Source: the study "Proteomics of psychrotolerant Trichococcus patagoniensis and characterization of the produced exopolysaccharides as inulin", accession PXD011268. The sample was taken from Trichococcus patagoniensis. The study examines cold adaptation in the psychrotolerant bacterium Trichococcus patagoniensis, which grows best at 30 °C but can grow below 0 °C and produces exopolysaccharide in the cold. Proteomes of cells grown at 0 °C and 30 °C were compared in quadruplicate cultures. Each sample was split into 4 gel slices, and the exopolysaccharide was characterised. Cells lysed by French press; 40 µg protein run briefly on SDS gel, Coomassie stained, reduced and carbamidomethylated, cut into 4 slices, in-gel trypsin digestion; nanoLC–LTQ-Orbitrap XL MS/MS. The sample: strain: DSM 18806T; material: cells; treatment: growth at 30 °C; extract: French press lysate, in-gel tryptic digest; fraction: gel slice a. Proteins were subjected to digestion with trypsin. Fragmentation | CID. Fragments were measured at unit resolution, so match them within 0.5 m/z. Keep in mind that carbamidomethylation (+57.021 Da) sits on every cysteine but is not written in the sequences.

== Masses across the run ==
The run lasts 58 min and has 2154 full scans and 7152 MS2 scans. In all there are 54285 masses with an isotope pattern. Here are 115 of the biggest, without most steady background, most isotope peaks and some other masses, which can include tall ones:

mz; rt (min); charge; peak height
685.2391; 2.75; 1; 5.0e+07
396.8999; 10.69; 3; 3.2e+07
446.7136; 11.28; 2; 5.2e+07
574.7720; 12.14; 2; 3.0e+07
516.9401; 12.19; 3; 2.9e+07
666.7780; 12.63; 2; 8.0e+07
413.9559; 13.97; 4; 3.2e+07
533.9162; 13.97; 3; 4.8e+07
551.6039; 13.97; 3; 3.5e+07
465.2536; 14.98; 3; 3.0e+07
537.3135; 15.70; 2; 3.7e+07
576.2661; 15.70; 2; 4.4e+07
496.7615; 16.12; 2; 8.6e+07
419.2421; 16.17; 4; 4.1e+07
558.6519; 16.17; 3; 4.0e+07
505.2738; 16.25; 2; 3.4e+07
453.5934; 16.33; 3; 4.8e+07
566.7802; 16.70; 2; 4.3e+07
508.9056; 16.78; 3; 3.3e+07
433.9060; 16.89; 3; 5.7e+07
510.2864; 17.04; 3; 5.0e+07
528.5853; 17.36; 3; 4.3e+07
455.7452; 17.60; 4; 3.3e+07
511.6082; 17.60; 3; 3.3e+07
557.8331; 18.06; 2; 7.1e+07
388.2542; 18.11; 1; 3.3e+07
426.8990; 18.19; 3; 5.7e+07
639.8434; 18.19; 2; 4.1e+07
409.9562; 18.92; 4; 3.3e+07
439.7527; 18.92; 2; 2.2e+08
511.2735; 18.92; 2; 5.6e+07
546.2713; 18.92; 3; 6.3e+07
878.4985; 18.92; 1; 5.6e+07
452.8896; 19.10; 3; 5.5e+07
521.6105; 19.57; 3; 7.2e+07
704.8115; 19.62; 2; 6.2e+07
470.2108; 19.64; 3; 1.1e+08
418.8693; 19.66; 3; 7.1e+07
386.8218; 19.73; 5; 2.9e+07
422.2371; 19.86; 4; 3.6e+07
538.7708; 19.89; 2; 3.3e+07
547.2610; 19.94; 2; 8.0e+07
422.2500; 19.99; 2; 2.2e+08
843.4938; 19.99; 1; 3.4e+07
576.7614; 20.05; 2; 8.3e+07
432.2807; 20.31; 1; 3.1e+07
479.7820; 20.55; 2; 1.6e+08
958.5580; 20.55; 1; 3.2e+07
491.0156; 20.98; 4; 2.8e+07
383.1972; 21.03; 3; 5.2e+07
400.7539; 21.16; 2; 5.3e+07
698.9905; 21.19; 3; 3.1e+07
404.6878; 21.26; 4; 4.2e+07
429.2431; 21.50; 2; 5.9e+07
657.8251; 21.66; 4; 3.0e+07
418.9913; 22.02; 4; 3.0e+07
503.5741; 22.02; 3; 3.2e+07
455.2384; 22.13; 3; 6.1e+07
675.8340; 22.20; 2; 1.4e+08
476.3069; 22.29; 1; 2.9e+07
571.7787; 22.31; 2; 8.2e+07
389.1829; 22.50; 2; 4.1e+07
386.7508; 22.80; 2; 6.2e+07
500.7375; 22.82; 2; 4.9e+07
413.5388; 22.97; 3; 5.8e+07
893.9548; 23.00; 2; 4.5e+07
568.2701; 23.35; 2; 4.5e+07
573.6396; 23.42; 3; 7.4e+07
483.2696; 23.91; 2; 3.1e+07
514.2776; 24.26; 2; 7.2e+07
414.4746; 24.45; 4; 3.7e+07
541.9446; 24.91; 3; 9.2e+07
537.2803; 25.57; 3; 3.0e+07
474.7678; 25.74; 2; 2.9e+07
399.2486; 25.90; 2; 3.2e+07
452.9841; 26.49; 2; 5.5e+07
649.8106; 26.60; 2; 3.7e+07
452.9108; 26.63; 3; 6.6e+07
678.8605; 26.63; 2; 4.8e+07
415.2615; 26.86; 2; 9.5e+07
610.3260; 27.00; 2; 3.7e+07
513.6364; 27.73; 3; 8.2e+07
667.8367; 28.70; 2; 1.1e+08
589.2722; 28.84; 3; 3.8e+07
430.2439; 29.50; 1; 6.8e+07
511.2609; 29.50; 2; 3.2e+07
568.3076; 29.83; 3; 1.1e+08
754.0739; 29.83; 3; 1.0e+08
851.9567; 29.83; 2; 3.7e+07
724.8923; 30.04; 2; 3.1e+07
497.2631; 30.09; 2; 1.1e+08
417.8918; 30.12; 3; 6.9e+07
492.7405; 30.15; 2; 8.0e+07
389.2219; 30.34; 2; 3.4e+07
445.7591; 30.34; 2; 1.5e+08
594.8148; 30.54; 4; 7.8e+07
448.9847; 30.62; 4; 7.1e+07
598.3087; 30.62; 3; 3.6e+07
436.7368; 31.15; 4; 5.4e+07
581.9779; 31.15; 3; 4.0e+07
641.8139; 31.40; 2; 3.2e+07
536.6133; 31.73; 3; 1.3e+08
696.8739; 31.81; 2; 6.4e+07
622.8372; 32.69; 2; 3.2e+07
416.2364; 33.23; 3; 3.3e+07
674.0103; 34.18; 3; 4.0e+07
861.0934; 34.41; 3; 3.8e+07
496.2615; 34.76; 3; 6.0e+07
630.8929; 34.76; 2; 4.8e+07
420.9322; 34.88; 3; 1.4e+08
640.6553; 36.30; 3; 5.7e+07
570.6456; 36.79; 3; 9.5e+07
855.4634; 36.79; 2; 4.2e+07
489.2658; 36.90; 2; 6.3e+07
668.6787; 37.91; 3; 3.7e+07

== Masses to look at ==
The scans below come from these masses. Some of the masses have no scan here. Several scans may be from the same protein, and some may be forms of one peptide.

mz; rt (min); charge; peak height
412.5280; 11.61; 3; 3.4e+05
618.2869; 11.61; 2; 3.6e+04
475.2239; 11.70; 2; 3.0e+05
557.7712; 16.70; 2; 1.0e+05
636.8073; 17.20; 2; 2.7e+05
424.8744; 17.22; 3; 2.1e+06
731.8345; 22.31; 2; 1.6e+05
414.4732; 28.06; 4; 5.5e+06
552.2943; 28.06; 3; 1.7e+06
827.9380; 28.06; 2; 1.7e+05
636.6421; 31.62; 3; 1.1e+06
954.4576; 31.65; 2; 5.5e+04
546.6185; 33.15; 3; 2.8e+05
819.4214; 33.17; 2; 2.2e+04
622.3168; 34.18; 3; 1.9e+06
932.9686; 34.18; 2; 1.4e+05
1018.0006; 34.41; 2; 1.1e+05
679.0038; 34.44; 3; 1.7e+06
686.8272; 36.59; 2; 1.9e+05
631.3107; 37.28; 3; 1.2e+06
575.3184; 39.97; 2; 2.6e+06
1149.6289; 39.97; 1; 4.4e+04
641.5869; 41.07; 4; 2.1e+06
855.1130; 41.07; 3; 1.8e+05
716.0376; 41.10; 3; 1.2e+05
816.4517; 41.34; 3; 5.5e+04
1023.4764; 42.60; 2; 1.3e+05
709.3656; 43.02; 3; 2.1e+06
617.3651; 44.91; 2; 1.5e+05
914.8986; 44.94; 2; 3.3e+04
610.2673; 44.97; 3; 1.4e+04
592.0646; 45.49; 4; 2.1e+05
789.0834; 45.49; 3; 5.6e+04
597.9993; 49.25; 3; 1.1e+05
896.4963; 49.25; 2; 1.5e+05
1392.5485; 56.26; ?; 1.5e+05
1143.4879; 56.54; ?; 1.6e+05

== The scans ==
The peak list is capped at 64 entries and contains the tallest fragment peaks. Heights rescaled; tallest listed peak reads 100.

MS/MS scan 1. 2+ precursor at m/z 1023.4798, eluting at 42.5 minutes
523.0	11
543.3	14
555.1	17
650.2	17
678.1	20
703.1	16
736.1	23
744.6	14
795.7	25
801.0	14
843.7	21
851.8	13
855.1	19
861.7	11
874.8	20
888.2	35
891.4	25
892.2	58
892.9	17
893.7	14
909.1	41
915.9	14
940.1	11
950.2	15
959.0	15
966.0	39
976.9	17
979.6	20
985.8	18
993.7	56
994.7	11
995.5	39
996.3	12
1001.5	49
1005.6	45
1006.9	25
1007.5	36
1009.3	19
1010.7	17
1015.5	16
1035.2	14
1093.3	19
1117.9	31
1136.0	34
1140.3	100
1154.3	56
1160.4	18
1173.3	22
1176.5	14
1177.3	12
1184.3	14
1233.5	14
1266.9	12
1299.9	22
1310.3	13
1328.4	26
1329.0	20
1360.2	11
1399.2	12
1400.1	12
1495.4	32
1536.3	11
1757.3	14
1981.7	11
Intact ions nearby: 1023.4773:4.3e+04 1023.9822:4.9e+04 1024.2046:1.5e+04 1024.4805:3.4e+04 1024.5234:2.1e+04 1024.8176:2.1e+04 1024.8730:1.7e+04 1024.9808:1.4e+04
Peak assignments:
892.2 → y7
1140.3 → y9
1310.3 → y11
909.1 → y16++
959.0 → y17++
736.1 → b7
1154.3 → b11
1495.4 → b14
888.2 → b9-H2O
1035.2 → b10-H2O
1233.5 → b12-H2O
Proposed peptide: EVTFGSDGIFTPEDYVNR
Certainty: 0.99

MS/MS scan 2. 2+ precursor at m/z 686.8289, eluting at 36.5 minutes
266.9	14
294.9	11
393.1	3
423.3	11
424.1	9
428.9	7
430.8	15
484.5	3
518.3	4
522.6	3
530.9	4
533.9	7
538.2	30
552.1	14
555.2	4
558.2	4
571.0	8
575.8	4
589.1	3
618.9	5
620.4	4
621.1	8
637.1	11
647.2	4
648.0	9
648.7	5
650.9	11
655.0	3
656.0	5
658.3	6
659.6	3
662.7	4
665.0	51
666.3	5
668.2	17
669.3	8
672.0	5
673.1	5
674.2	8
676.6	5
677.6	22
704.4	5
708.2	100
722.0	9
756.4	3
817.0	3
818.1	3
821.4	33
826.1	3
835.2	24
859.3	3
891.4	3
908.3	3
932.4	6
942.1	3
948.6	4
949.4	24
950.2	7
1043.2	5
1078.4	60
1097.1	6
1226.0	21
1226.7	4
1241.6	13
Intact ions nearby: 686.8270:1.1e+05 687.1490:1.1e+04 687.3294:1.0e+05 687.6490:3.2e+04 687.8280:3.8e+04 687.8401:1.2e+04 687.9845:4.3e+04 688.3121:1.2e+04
Peak assignments:
423.3 → y3
538.2 → y4
650.9 → y5
708.2 → y6
821.4 → y7
949.4 → y8
1078.4 → y9
1241.6 → y10
621.1 → y10++
294.9 → b2
552.1 → b4
665.0 → b5
722.0 → b6
835.2 → b7
533.9 → b4-H2O
647.2 → b5-H2O
648.0 → b5-NH3
266.9 → a2
637.1 → a5
677.6 → prec-H2O++
Proposed peptide: MYEQLGLDFEK
Certainty: 0.99

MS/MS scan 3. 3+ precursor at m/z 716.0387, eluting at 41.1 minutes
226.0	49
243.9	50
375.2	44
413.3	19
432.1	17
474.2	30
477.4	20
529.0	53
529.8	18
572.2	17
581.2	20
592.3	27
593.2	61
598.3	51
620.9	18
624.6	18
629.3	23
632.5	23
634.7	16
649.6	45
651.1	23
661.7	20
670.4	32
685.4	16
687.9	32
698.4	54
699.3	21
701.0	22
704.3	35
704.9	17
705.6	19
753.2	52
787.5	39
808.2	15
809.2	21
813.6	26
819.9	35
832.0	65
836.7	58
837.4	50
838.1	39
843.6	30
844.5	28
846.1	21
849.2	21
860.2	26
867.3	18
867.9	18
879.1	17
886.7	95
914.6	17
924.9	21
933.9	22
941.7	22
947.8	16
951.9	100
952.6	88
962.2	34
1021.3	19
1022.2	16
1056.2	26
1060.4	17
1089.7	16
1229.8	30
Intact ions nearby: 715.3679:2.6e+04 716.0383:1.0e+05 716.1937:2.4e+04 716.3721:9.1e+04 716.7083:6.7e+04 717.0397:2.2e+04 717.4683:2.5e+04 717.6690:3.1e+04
Peak assignments:
432.1 → y4
529.0 → y10++
593.2 → y11++
649.6 → y12++
836.7 → y15++
886.7 → y16++
951.9 → y17++
243.9 → b2
375.2 → b3
474.2 → b4
962.2 → b8
226.0 → b2-H2O
670.4 → b12-H2O++
933.9 → b17-H2O++
849.2 → b7 or b15-H2O++
Proposed peptide: NEMVNNFIKPGLEDLAVSR
Certainty: 0.90

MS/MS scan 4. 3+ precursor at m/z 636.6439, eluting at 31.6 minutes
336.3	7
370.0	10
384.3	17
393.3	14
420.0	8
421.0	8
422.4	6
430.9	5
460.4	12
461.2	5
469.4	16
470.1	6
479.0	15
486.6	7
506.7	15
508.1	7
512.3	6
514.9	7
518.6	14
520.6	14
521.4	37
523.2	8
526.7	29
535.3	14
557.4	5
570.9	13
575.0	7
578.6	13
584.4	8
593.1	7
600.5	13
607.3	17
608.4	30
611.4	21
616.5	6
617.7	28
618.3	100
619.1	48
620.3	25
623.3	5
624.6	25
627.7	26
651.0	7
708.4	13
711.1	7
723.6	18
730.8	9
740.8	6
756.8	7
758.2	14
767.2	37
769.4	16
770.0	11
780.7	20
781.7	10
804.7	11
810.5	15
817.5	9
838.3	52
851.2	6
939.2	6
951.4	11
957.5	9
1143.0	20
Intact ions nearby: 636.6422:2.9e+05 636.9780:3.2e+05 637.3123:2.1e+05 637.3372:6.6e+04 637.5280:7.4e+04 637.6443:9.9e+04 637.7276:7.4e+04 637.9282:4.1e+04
Peak assignments:
607.3 → y5
767.2 → y6
384.3 → y6++
838.3 → y7
951.4 → y8
535.3 → b5
769.4 → b7
957.5 → b9
336.3 → a3
393.3 → y3 or a4
526.7 → y9++ or b10-H2O++
Proposed peptide: LHIGNAYSTIACDVM(+15.99)AR
Certainty: 0.99

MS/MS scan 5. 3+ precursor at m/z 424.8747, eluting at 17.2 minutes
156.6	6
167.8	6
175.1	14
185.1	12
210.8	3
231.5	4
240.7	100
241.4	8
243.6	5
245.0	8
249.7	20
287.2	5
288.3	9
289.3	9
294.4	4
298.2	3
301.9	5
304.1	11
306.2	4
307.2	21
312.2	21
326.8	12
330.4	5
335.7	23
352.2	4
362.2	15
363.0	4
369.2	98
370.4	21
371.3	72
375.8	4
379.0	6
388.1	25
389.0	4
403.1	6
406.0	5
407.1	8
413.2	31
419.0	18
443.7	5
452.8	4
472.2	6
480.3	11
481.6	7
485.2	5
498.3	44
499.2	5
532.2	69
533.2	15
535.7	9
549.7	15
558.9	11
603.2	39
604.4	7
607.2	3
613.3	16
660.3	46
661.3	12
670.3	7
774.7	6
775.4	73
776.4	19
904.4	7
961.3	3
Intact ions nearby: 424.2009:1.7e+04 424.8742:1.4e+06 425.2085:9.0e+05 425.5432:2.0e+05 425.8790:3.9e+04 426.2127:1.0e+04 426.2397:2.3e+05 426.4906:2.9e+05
Peak assignments:
175.1 → y1
312.2 → y2
156.6 → y2++
369.2 → y3
185.1 → y3++
498.3 → y4
249.7 → y4++
613.3 → y5
307.2 → y5++
670.3 → y6
335.7 → y6++
371.3 → y7++
485.2 → y9++
304.1 → b2
532.2 → b4
603.2 → b5
660.3 → b6
775.4 → b7
388.1 → b7++
904.4 → b8
452.8 → b8++
961.3 → b9
549.7 → b10++
352.2 → y3-NH3
480.3 → y4-H2O
326.8 → y6-H2O++
362.2 → y7-H2O++
287.2 → b2-NH3
443.7 → b8-H2O++
419.0 → prec-H2O+++
499.2 → y4 iso1
533.2 → b4 iso1
604.4 → b5 iso1
661.3 → b6 iso1
776.4 → b7 iso1
Proposed peptide: FRLDAGDEGHR
Certainty: 0.99

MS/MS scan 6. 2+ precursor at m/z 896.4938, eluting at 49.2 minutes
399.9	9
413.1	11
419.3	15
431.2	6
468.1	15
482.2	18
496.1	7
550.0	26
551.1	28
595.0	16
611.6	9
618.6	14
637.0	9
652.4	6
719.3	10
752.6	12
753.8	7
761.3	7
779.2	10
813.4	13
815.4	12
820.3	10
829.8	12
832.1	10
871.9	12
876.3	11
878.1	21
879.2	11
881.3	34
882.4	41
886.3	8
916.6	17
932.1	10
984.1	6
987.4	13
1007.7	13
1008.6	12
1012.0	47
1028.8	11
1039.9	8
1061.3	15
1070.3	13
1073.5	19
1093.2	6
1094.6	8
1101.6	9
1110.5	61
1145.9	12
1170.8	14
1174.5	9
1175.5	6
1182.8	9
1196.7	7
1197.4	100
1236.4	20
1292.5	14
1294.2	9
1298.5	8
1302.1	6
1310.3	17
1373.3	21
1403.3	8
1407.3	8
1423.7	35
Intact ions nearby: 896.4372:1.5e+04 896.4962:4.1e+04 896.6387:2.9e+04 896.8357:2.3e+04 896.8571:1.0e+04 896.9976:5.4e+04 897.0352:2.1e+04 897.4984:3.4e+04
Peak assignments:
419.3 → y3
719.3 → y6
1110.5 → y9
1197.4 → y10
1310.3 → y11
1423.7 → y12
482.2 → b5
1073.5 → b10
1174.5 → b11
1292.5 → y11-H2O
761.3 → b8-H2O
1175.5 → b11 iso1
Proposed peptide: VVGILLSPFM(+15.99)TQAPFR
Certainty: 0.99

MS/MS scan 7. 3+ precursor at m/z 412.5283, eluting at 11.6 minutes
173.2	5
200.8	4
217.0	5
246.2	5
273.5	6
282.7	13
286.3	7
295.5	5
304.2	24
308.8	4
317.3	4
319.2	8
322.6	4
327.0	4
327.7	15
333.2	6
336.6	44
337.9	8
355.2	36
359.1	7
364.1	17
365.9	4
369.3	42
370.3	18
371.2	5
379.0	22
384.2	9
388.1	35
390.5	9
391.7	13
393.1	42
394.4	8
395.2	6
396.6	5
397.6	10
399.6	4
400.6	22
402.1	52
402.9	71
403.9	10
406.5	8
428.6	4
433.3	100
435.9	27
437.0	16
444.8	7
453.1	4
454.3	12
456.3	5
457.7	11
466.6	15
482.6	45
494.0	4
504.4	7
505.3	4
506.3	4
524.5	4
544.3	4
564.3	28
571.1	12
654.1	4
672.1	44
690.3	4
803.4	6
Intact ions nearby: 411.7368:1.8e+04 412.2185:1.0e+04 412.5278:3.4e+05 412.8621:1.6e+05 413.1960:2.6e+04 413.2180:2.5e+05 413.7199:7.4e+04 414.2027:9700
Peak assignments:
304.2 → y2
433.3 → y3
564.3 → y4
282.7 → y4++
333.2 → y5++
390.5 → y6++
456.3 → b4
336.6 → b6++
803.4 → b7
402.1 → b7++
466.6 → b8++
327.7 → b6-H2O++
457.7 → b8-H2O++
Proposed peptide: LRGEDTMEER
Certainty: 0.99

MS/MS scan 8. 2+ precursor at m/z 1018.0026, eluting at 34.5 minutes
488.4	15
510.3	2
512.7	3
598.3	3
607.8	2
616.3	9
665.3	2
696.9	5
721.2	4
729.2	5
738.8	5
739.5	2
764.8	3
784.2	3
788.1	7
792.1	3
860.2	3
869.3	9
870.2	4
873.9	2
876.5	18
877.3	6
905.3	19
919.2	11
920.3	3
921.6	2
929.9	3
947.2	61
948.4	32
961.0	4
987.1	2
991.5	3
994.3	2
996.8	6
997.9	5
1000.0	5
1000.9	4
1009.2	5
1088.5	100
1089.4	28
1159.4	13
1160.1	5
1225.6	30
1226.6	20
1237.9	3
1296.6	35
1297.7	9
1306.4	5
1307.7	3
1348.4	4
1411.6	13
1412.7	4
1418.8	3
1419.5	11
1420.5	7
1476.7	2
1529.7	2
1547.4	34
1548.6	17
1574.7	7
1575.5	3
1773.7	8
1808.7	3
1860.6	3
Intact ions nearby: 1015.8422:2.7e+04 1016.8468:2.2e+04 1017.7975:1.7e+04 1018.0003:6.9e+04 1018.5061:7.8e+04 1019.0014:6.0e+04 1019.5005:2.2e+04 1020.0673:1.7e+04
Peak assignments:
488.4 → y4
616.3 → y5
729.2 → y6
876.5 → y7
991.5 → y8
1088.5 → y9
1225.6 → y10
1296.6 → y11
1411.6 → y12
1574.7 → y13
788.1 → y13++
869.3 → y14++
1808.7 → y15
905.3 → y15++
947.2 → b8
1159.4 → b10
1306.4 → b11
1419.5 → b12
1547.4 → b13
1773.7 → b15
1860.6 → b16
598.3 → y5-H2O
721.2 → b6-H2O
1529.7 → b13-H2O
1009.2 → prec-H2O++
877.3 → y7 iso1
948.4 → b8 iso1
1089.4 → y9 iso1
1226.6 → y10 iso1
1297.7 → y11 iso1
1412.7 → y12 iso1
1420.5 → b12 iso1
1548.6 → b13 iso1
1575.5 → y13 iso1
Proposed peptide: LLAYYDAHPDFIQPESR
Certainty: 0.99

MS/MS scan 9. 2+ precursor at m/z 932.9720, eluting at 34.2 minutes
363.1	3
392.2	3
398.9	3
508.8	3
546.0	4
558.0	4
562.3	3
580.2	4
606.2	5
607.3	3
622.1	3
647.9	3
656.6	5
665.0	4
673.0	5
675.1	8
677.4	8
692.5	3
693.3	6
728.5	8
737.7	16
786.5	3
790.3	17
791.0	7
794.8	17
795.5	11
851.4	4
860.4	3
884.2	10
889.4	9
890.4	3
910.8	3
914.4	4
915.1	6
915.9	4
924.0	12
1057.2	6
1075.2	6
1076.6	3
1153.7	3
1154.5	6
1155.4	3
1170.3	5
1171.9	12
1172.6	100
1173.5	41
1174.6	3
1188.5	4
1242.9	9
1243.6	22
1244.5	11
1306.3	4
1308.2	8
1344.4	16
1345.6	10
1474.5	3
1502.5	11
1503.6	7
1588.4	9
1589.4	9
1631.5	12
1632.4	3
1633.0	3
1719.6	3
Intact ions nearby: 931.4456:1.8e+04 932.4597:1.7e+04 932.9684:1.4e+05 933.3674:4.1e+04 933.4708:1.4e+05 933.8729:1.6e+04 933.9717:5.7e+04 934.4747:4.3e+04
Peak assignments:
363.1 → y3
606.2 → y5
677.4 → y6
889.4 → y8
1172.6 → y10
1243.6 → y11
1344.4 → y12
673.0 → y12++
737.7 → y13++
1588.4 → y14
794.8 → y14++
392.2 → b3
622.1 → b5
693.3 → b6
1188.5 → b10
1502.5 → b13
1631.5 → b14
1154.5 → y10-H2O
675.1 → b6-H2O
790.3 → b7 or y7
924.0 → prec-H2O++
890.4 → y8 iso1
1173.5 → y10 iso1
1244.5 → y11 iso1
1345.6 → y12 iso1
1503.6 → b13 iso1
1589.4 → y14 iso1
1632.4 → b14 iso1
Proposed peptide: YIDETAPWVLAKDESK
Certainty: 0.99

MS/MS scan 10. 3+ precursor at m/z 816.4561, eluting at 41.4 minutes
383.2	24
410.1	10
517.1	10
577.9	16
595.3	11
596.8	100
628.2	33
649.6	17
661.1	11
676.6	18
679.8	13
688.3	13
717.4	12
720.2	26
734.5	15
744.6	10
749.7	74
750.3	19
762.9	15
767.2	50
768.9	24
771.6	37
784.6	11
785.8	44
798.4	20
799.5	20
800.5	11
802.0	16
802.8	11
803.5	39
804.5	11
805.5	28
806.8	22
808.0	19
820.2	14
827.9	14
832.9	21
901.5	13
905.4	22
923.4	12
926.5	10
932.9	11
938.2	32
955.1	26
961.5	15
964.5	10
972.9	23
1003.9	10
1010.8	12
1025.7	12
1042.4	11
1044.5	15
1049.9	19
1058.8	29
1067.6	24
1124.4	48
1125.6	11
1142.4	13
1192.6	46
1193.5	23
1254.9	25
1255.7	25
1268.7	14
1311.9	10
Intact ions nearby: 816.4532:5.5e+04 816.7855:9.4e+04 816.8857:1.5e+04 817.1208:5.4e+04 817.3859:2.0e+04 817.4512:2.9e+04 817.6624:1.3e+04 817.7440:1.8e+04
Peak assignments:
595.3 → y5
383.2 → y7++
1192.6 → y11
596.8 → y11++
1010.8 → y19++
1124.4 → y22++
749.7 → y22+++
1255.7 → b13
628.2 → b7 or b13++
1067.6 → y21++ or b11-H2O
1193.5 → y11 iso1
Proposed peptide: SILGGVTSEKIGLPSDQVATYLAK
Certainty: 0.99

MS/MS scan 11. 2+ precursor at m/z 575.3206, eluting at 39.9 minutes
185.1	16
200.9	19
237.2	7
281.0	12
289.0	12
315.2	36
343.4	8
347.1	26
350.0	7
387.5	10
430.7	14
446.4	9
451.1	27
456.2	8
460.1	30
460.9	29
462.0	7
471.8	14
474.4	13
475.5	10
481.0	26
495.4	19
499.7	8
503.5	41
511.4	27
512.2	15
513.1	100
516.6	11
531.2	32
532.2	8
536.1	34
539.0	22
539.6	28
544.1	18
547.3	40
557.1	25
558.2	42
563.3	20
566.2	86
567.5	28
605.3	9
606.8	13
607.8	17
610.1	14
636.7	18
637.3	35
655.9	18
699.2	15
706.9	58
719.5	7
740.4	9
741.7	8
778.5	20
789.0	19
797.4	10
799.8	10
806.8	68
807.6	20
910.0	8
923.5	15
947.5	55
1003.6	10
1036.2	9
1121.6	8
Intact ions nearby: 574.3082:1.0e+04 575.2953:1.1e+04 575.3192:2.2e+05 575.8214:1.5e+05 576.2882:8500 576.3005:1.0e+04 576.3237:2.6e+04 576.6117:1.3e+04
Peak assignments:
343.4 → y3
456.2 → y4
513.1 → y5
699.2 → y6
947.5 → y8
474.4 → y8++
350.0 → b3
451.1 → b4
637.3 → b5
1003.6 → b9
185.1 → b2-H2O
566.2 → prec-H2O++
Proposed peptide: TTFTWGIPVK
Certainty: 0.99

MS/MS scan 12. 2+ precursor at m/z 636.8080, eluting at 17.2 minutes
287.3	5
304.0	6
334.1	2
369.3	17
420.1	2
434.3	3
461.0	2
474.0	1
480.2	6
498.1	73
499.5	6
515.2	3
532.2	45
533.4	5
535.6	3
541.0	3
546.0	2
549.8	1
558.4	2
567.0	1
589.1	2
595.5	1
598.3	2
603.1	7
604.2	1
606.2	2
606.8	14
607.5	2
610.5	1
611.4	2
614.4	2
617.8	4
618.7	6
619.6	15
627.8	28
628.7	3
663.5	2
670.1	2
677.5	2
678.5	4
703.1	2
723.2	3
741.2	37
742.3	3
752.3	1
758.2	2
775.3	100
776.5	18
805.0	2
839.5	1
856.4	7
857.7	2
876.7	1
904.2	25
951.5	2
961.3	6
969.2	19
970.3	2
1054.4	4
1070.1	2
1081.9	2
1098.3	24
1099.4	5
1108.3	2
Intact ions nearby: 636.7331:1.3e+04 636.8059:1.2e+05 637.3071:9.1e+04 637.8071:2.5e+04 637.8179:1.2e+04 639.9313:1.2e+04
Same neutral mass as scan 5, at another charge and at about the same time. The peaks in common include scan 5's b4, b5, b7, b8, b9, y3, y4 and y6.
Peak assignments:
369.3 → y3
498.1 → y4
670.1 → y6
741.2 → y7
856.4 → y8
969.2 → y9
304.0 → b2
532.2 → b4
603.1 → b5
775.3 → b7
904.2 → b8
961.3 → b9
1098.3 → b10
480.2 → y4-H2O
723.2 → y7-H2O
1108.3 → y10-NH3
515.2 → b4-NH3
627.8 → prec-H2O++
533.4 → b4 iso1
604.2 → b5 iso1
742.3 → y7 iso1
776.5 → b7 iso1
970.3 → y9 iso1
1099.4 → b10 iso1
Proposed peptide: FRLDAGDEGHR
Certainty: 0.99

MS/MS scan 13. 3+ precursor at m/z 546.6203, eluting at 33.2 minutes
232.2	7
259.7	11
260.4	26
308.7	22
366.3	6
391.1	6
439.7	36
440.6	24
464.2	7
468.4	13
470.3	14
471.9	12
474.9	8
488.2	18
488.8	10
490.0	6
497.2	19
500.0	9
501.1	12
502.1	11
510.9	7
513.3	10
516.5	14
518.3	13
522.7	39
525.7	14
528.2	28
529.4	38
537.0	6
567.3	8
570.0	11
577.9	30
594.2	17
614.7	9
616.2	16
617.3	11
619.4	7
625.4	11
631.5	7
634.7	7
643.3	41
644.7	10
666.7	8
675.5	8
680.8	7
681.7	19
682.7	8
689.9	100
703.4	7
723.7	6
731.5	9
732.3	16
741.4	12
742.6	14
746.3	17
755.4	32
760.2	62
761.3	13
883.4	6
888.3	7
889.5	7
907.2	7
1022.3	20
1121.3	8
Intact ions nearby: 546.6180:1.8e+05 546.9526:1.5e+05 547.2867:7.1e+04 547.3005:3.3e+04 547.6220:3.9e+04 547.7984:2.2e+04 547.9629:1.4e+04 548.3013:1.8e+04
Peak assignments:
488.2 → y4
616.2 → y5
308.7 → y5++
731.5 → y6
366.3 → y6++
439.7 → y7++
497.2 → y8++
643.3 → y10++
471.9 → y11+++
760.2 → b6
907.2 → b7
1022.3 → b8
625.4 → b10++
689.9 → b11++
746.3 → b12++
680.8 → b11-H2O++
761.3 → b6 iso1
Proposed peptide: (-17.03)-QIKYEDFDKVELK
Certainty: 0.99

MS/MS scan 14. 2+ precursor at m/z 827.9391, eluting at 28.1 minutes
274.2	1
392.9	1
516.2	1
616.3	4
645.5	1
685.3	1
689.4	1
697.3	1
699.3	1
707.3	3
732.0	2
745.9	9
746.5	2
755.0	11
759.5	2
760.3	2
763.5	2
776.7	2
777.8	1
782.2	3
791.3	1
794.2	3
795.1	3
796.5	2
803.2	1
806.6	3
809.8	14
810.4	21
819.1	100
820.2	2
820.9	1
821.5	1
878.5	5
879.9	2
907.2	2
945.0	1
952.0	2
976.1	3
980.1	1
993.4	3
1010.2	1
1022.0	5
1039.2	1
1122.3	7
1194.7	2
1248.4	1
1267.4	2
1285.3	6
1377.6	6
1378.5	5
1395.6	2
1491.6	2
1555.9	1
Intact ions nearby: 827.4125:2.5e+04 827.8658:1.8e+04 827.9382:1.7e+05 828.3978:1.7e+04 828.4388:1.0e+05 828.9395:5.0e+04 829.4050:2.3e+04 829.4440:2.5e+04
Peak assignments:
616.3 → y5
878.5 → y7
993.4 → y8
707.3 → y11++
516.2 → b4-NH3
759.5 → b6-H2O
1377.6 → b11-H2O
745.9 → b12-H2O++
755.0 → b12++ or y12-H2O++
819.1 → prec-H2O++
Proposed peptide: QIKYEDFDKVELK
Certainty: 0.99

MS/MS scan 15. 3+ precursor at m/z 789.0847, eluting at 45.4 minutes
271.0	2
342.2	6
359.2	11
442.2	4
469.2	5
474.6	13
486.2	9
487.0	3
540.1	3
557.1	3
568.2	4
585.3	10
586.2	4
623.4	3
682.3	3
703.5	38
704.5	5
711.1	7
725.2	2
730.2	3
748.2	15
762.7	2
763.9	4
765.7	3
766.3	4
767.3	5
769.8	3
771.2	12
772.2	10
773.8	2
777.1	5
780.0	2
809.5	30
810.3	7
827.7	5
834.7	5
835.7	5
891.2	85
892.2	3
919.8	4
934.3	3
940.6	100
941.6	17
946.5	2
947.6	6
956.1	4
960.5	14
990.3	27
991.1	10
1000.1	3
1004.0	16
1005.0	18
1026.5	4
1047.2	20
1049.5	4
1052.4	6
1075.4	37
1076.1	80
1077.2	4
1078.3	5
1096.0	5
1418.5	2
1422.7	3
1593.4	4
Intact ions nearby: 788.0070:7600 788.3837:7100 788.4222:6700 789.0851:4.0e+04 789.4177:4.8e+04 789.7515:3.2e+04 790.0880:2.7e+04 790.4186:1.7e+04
Peak assignments:
359.2 → y3
947.6 → y8
703.5 → y12++
809.5 → y14++
891.2 → y15++
940.6 → y16++
990.3 → y17++
1047.2 → y18++
1075.4 → y19++
486.2 → b5
585.3 → b6
748.2 → b7
960.5 → b9
946.5 → b17++
1004.0 → b18++
1096.0 → b20++
342.2 → y3-NH3
568.2 → b6-NH3
487.0 → b5 iso1
586.2 → b6 iso1
Proposed peptide: SKGNVVYPDMLVDRFGLDALR
Certainty: 0.99

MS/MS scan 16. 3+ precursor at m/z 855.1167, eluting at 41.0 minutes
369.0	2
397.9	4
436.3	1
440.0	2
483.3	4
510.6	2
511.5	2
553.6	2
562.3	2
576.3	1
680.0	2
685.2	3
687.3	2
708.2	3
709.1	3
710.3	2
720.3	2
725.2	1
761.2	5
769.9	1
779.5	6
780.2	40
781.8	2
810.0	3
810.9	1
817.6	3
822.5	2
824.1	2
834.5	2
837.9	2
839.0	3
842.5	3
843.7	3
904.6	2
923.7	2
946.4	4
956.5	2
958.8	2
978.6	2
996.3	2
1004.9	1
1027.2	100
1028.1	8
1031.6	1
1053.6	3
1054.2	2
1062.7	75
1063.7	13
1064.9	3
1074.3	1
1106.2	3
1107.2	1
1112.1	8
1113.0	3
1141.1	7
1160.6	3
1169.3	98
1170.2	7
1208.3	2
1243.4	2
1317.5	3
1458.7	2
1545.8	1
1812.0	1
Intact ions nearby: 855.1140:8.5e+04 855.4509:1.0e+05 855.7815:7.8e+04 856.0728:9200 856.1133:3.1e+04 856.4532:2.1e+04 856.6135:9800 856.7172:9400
Peak assignments:
1317.5 → y10
1545.8 → y12
1027.2 → y17++
685.2 → y17+++
1062.7 → y18++
1112.1 → y19++
1169.3 → y21++
780.2 → y21+++
817.6 → y22+++
1458.7 → b15
1053.6 → y18-H2O++
Proposed peptide: IIGGVAPSGHEVELVKEESYFFR
Certainty: 0.99

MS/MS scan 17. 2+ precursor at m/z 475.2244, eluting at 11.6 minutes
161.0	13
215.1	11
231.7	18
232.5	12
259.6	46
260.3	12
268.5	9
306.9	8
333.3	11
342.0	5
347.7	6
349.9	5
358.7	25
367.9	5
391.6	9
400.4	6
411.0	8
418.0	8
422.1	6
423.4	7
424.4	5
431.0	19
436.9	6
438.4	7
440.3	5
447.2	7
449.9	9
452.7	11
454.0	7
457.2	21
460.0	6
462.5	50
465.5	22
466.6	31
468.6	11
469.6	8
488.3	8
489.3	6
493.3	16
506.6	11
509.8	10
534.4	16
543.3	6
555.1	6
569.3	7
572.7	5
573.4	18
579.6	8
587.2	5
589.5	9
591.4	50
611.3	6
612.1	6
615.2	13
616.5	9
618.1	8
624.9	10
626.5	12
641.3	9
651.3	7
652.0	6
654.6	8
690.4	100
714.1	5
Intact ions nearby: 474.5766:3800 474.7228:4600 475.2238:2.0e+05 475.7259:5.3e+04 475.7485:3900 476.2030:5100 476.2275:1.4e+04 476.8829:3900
Peak assignments: -
Proposed peptide: unidentified

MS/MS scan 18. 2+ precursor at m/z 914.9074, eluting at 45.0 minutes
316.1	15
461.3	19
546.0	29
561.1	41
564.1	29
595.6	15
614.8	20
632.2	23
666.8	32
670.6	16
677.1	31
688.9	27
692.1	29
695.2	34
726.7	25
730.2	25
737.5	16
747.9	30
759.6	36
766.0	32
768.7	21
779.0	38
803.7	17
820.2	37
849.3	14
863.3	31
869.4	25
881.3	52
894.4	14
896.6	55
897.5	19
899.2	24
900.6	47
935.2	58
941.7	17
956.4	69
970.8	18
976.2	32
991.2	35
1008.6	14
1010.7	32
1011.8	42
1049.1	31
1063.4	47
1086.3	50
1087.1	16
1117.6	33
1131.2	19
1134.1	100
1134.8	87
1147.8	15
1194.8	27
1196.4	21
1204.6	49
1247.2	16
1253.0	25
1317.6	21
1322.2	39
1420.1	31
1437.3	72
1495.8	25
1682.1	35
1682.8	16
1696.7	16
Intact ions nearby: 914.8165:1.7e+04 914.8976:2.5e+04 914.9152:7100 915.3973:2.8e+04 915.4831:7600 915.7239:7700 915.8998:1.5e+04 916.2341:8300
Peak assignments:
561.1 → y4
688.9 → y5
820.2 → y6
935.2 → y7
1063.4 → y8
1134.1 → y9
1322.2 → y11
1437.3 → y12
768.7 → y13++
564.1 → b5
695.2 → b6
766.0 → b7
546.0 → b5-H2O
677.1 → b6-H2O
991.2 → b9-H2O
Proposed peptide: EYVDGMAQDMQDLWK
Certainty: 0.90

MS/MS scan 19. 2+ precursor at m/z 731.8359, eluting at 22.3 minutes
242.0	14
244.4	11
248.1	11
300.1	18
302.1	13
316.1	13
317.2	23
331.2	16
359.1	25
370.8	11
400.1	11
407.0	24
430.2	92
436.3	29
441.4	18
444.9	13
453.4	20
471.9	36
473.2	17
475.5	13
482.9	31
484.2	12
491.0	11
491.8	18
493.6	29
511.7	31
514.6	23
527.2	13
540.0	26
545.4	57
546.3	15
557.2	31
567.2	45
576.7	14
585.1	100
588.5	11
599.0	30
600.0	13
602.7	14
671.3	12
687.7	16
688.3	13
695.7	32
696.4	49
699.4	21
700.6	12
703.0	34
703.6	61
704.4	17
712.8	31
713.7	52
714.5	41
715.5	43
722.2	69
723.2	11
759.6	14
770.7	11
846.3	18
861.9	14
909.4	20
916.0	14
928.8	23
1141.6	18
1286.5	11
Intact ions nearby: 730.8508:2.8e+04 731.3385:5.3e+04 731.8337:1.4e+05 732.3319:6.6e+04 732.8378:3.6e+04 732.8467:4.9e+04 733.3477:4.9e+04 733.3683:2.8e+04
Peak assignments: -
Proposed peptide: unidentified

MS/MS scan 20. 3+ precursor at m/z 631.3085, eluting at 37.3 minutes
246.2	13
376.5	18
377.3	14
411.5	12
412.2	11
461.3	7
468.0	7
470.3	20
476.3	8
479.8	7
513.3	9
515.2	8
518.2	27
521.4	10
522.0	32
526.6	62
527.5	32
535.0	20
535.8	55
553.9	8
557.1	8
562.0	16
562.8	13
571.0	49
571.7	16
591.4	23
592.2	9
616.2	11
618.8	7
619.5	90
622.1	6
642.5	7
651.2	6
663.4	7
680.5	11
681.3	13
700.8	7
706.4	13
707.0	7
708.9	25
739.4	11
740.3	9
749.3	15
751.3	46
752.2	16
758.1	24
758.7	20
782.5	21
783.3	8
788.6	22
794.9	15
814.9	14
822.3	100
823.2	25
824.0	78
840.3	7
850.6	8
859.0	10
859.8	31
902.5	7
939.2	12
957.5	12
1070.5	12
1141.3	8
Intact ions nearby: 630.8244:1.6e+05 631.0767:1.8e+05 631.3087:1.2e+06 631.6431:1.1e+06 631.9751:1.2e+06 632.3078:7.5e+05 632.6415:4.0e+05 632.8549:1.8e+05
Relative to scan 4, this peptide measures about 16.01 Da lighter. Recurring here: scan 4's b9. Moved by the same mass: scan 4's y5 to 591.4, y6 to 751.3, y7 to 822.3.
Peak assignments:
246.2 → y2
476.3 → y4
591.4 → y5
751.3 → y6
822.3 → y7
957.5 → b9
1070.5 → b10
535.8 → b10++
571.0 → b11++
651.2 → b12++
708.9 → b13++
758.7 → b14++
824.0 → b15++
859.8 → b16++
518.2 → b5-NH3
470.3 → b9-H2O++
642.5 → b12-H2O++
749.3 → b14-H2O++
814.9 → b15-H2O++
850.6 → b16-H2O++
592.2 → y5 iso1
752.2 → y6 iso1
823.2 → y7 iso1
Proposed peptide: LHIGNAYSTIACDVMAR
Certainty: 0.99

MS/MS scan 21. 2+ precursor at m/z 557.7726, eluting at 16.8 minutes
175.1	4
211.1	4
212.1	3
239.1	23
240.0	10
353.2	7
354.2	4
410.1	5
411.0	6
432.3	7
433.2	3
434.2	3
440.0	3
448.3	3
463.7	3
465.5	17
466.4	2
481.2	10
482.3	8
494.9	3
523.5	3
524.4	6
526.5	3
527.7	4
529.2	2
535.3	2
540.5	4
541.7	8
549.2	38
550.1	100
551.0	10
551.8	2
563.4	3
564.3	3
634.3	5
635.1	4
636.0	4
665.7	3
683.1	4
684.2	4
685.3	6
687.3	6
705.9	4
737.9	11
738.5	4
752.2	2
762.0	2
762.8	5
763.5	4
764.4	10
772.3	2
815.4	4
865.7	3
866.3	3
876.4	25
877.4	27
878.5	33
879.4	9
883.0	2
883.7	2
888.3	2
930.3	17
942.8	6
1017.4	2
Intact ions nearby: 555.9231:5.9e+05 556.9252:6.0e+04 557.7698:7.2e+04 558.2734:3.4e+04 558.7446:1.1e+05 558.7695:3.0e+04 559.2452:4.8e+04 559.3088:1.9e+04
Peak assignments: -
Proposed peptide: none found

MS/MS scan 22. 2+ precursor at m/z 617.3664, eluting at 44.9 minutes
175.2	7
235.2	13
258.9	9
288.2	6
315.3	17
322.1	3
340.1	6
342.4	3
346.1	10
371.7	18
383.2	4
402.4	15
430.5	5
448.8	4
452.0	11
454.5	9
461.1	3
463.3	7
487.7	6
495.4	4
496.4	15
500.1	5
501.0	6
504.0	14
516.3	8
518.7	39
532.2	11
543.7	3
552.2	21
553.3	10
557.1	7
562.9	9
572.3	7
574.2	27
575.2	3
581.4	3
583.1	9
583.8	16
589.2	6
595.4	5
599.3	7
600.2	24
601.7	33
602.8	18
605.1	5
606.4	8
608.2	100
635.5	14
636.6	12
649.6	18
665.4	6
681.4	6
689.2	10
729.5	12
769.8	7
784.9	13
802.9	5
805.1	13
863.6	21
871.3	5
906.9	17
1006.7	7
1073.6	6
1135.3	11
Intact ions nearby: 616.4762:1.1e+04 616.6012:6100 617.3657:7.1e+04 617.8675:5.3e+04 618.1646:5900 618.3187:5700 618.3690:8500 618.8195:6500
Peak assignments: -
Proposed peptide: none found

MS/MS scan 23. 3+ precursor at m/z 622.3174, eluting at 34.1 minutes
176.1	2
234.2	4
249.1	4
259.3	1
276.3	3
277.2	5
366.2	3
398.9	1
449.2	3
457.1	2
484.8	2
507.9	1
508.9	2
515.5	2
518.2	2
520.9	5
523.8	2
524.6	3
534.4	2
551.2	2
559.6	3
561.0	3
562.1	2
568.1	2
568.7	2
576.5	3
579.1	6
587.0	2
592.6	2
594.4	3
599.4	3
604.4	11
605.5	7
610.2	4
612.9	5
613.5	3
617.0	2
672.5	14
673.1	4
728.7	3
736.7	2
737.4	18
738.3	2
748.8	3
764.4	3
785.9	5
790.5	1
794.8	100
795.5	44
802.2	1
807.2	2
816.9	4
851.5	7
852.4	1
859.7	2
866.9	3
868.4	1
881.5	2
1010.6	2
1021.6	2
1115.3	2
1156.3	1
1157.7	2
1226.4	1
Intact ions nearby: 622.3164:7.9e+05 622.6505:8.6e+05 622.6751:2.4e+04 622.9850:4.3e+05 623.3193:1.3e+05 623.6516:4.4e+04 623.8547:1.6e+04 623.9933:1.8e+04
Peak assignments:
234.2 → y2
587.0 → y10++
672.5 → y12++
737.4 → y13++
794.8 → y14++
277.2 → b2
604.4 → b5-H2O
249.1 → a2
Proposed peptide: YIDETAPWVLAKDESK
Certainty: 0.99

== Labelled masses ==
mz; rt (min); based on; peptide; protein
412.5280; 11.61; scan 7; LRGEDTMEER; rpsG
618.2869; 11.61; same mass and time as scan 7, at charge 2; LRGEDTMEER; rpsG
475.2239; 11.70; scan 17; unlabelled; -
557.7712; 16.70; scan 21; unlabelled; -
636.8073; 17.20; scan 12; FRLDAGDEGHR; metG
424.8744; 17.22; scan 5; FRLDAGDEGHR; metG
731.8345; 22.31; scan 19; unlabelled; -
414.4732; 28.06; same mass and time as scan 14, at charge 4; QIKYEDFDKVELK; metG
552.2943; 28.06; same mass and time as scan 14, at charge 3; QIKYEDFDKVELK; metG
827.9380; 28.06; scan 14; QIKYEDFDKVELK; metG
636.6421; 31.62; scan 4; LHIGNAYSTIACDVM(+15.99)AR; metG
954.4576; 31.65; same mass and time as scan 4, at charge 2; LHIGNAYSTIACDVM(+15.99)AR; metG
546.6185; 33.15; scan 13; (-17.03)-QIKYEDFDKVELK; metG
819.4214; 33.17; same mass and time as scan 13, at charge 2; (-17.03)-QIKYEDFDKVELK; metG
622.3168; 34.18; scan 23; YIDETAPWVLAKDESK; metG
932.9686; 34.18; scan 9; YIDETAPWVLAKDESK; metG
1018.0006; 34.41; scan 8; LLAYYDAHPDFIQPESR; metG
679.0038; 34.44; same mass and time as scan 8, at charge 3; LLAYYDAHPDFIQPESR; metG
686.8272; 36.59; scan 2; MYEQLGLDFEK; metG
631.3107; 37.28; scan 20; LHIGNAYSTIACDVMAR; metG
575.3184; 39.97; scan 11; TTFTWGIPVK; metG
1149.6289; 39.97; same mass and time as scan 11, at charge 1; TTFTWGIPVK; metG
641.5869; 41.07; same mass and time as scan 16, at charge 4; IIGGVAPSGHEVELVKEESYFFR; metG
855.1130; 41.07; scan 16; IIGGVAPSGHEVELVKEESYFFR; metG
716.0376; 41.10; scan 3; NEMVNNFIKPGLEDLAVSR; metG
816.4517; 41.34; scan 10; SILGGVTSEKIGLPSDQVATYLAK; Cell elongation-specific peptidoglycan D,D-transpeptidase (A0A2T5ILE0)
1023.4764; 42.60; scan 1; EVTFGSDGIFTPEDYVNR; metG
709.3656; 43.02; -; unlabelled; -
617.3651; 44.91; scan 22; unlabelled; -
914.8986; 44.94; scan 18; EYVDGMAQDMQDLWK; metG
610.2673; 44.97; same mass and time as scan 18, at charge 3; EYVDGMAQDMQDLWK; metG
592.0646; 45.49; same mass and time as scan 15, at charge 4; SKGNVVYPDMLVDRFGLDALR; metG
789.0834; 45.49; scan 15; SKGNVVYPDMLVDRFGLDALR; metG
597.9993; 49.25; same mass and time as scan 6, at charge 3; VVGILLSPFM(+15.99)TQAPFR; metG
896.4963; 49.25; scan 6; VVGILLSPFM(+15.99)TQAPFR; metG
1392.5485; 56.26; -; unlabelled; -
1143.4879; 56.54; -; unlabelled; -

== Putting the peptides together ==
- Scans 1, 2, 3, 4, 5, 6, 8, 9, 11, 12, 13, 14, 15, 16, 18, 20 and 23: 13 peptides of Methionine--tRNA ligase (metG, A0A2T5IPC9). These scans cover residues 21-37, 72-86, 153-175, 183-199, 201-229, 314-334, 340-357, 436-451, 468-494, 565-577 and 596-606 of its 672 residues.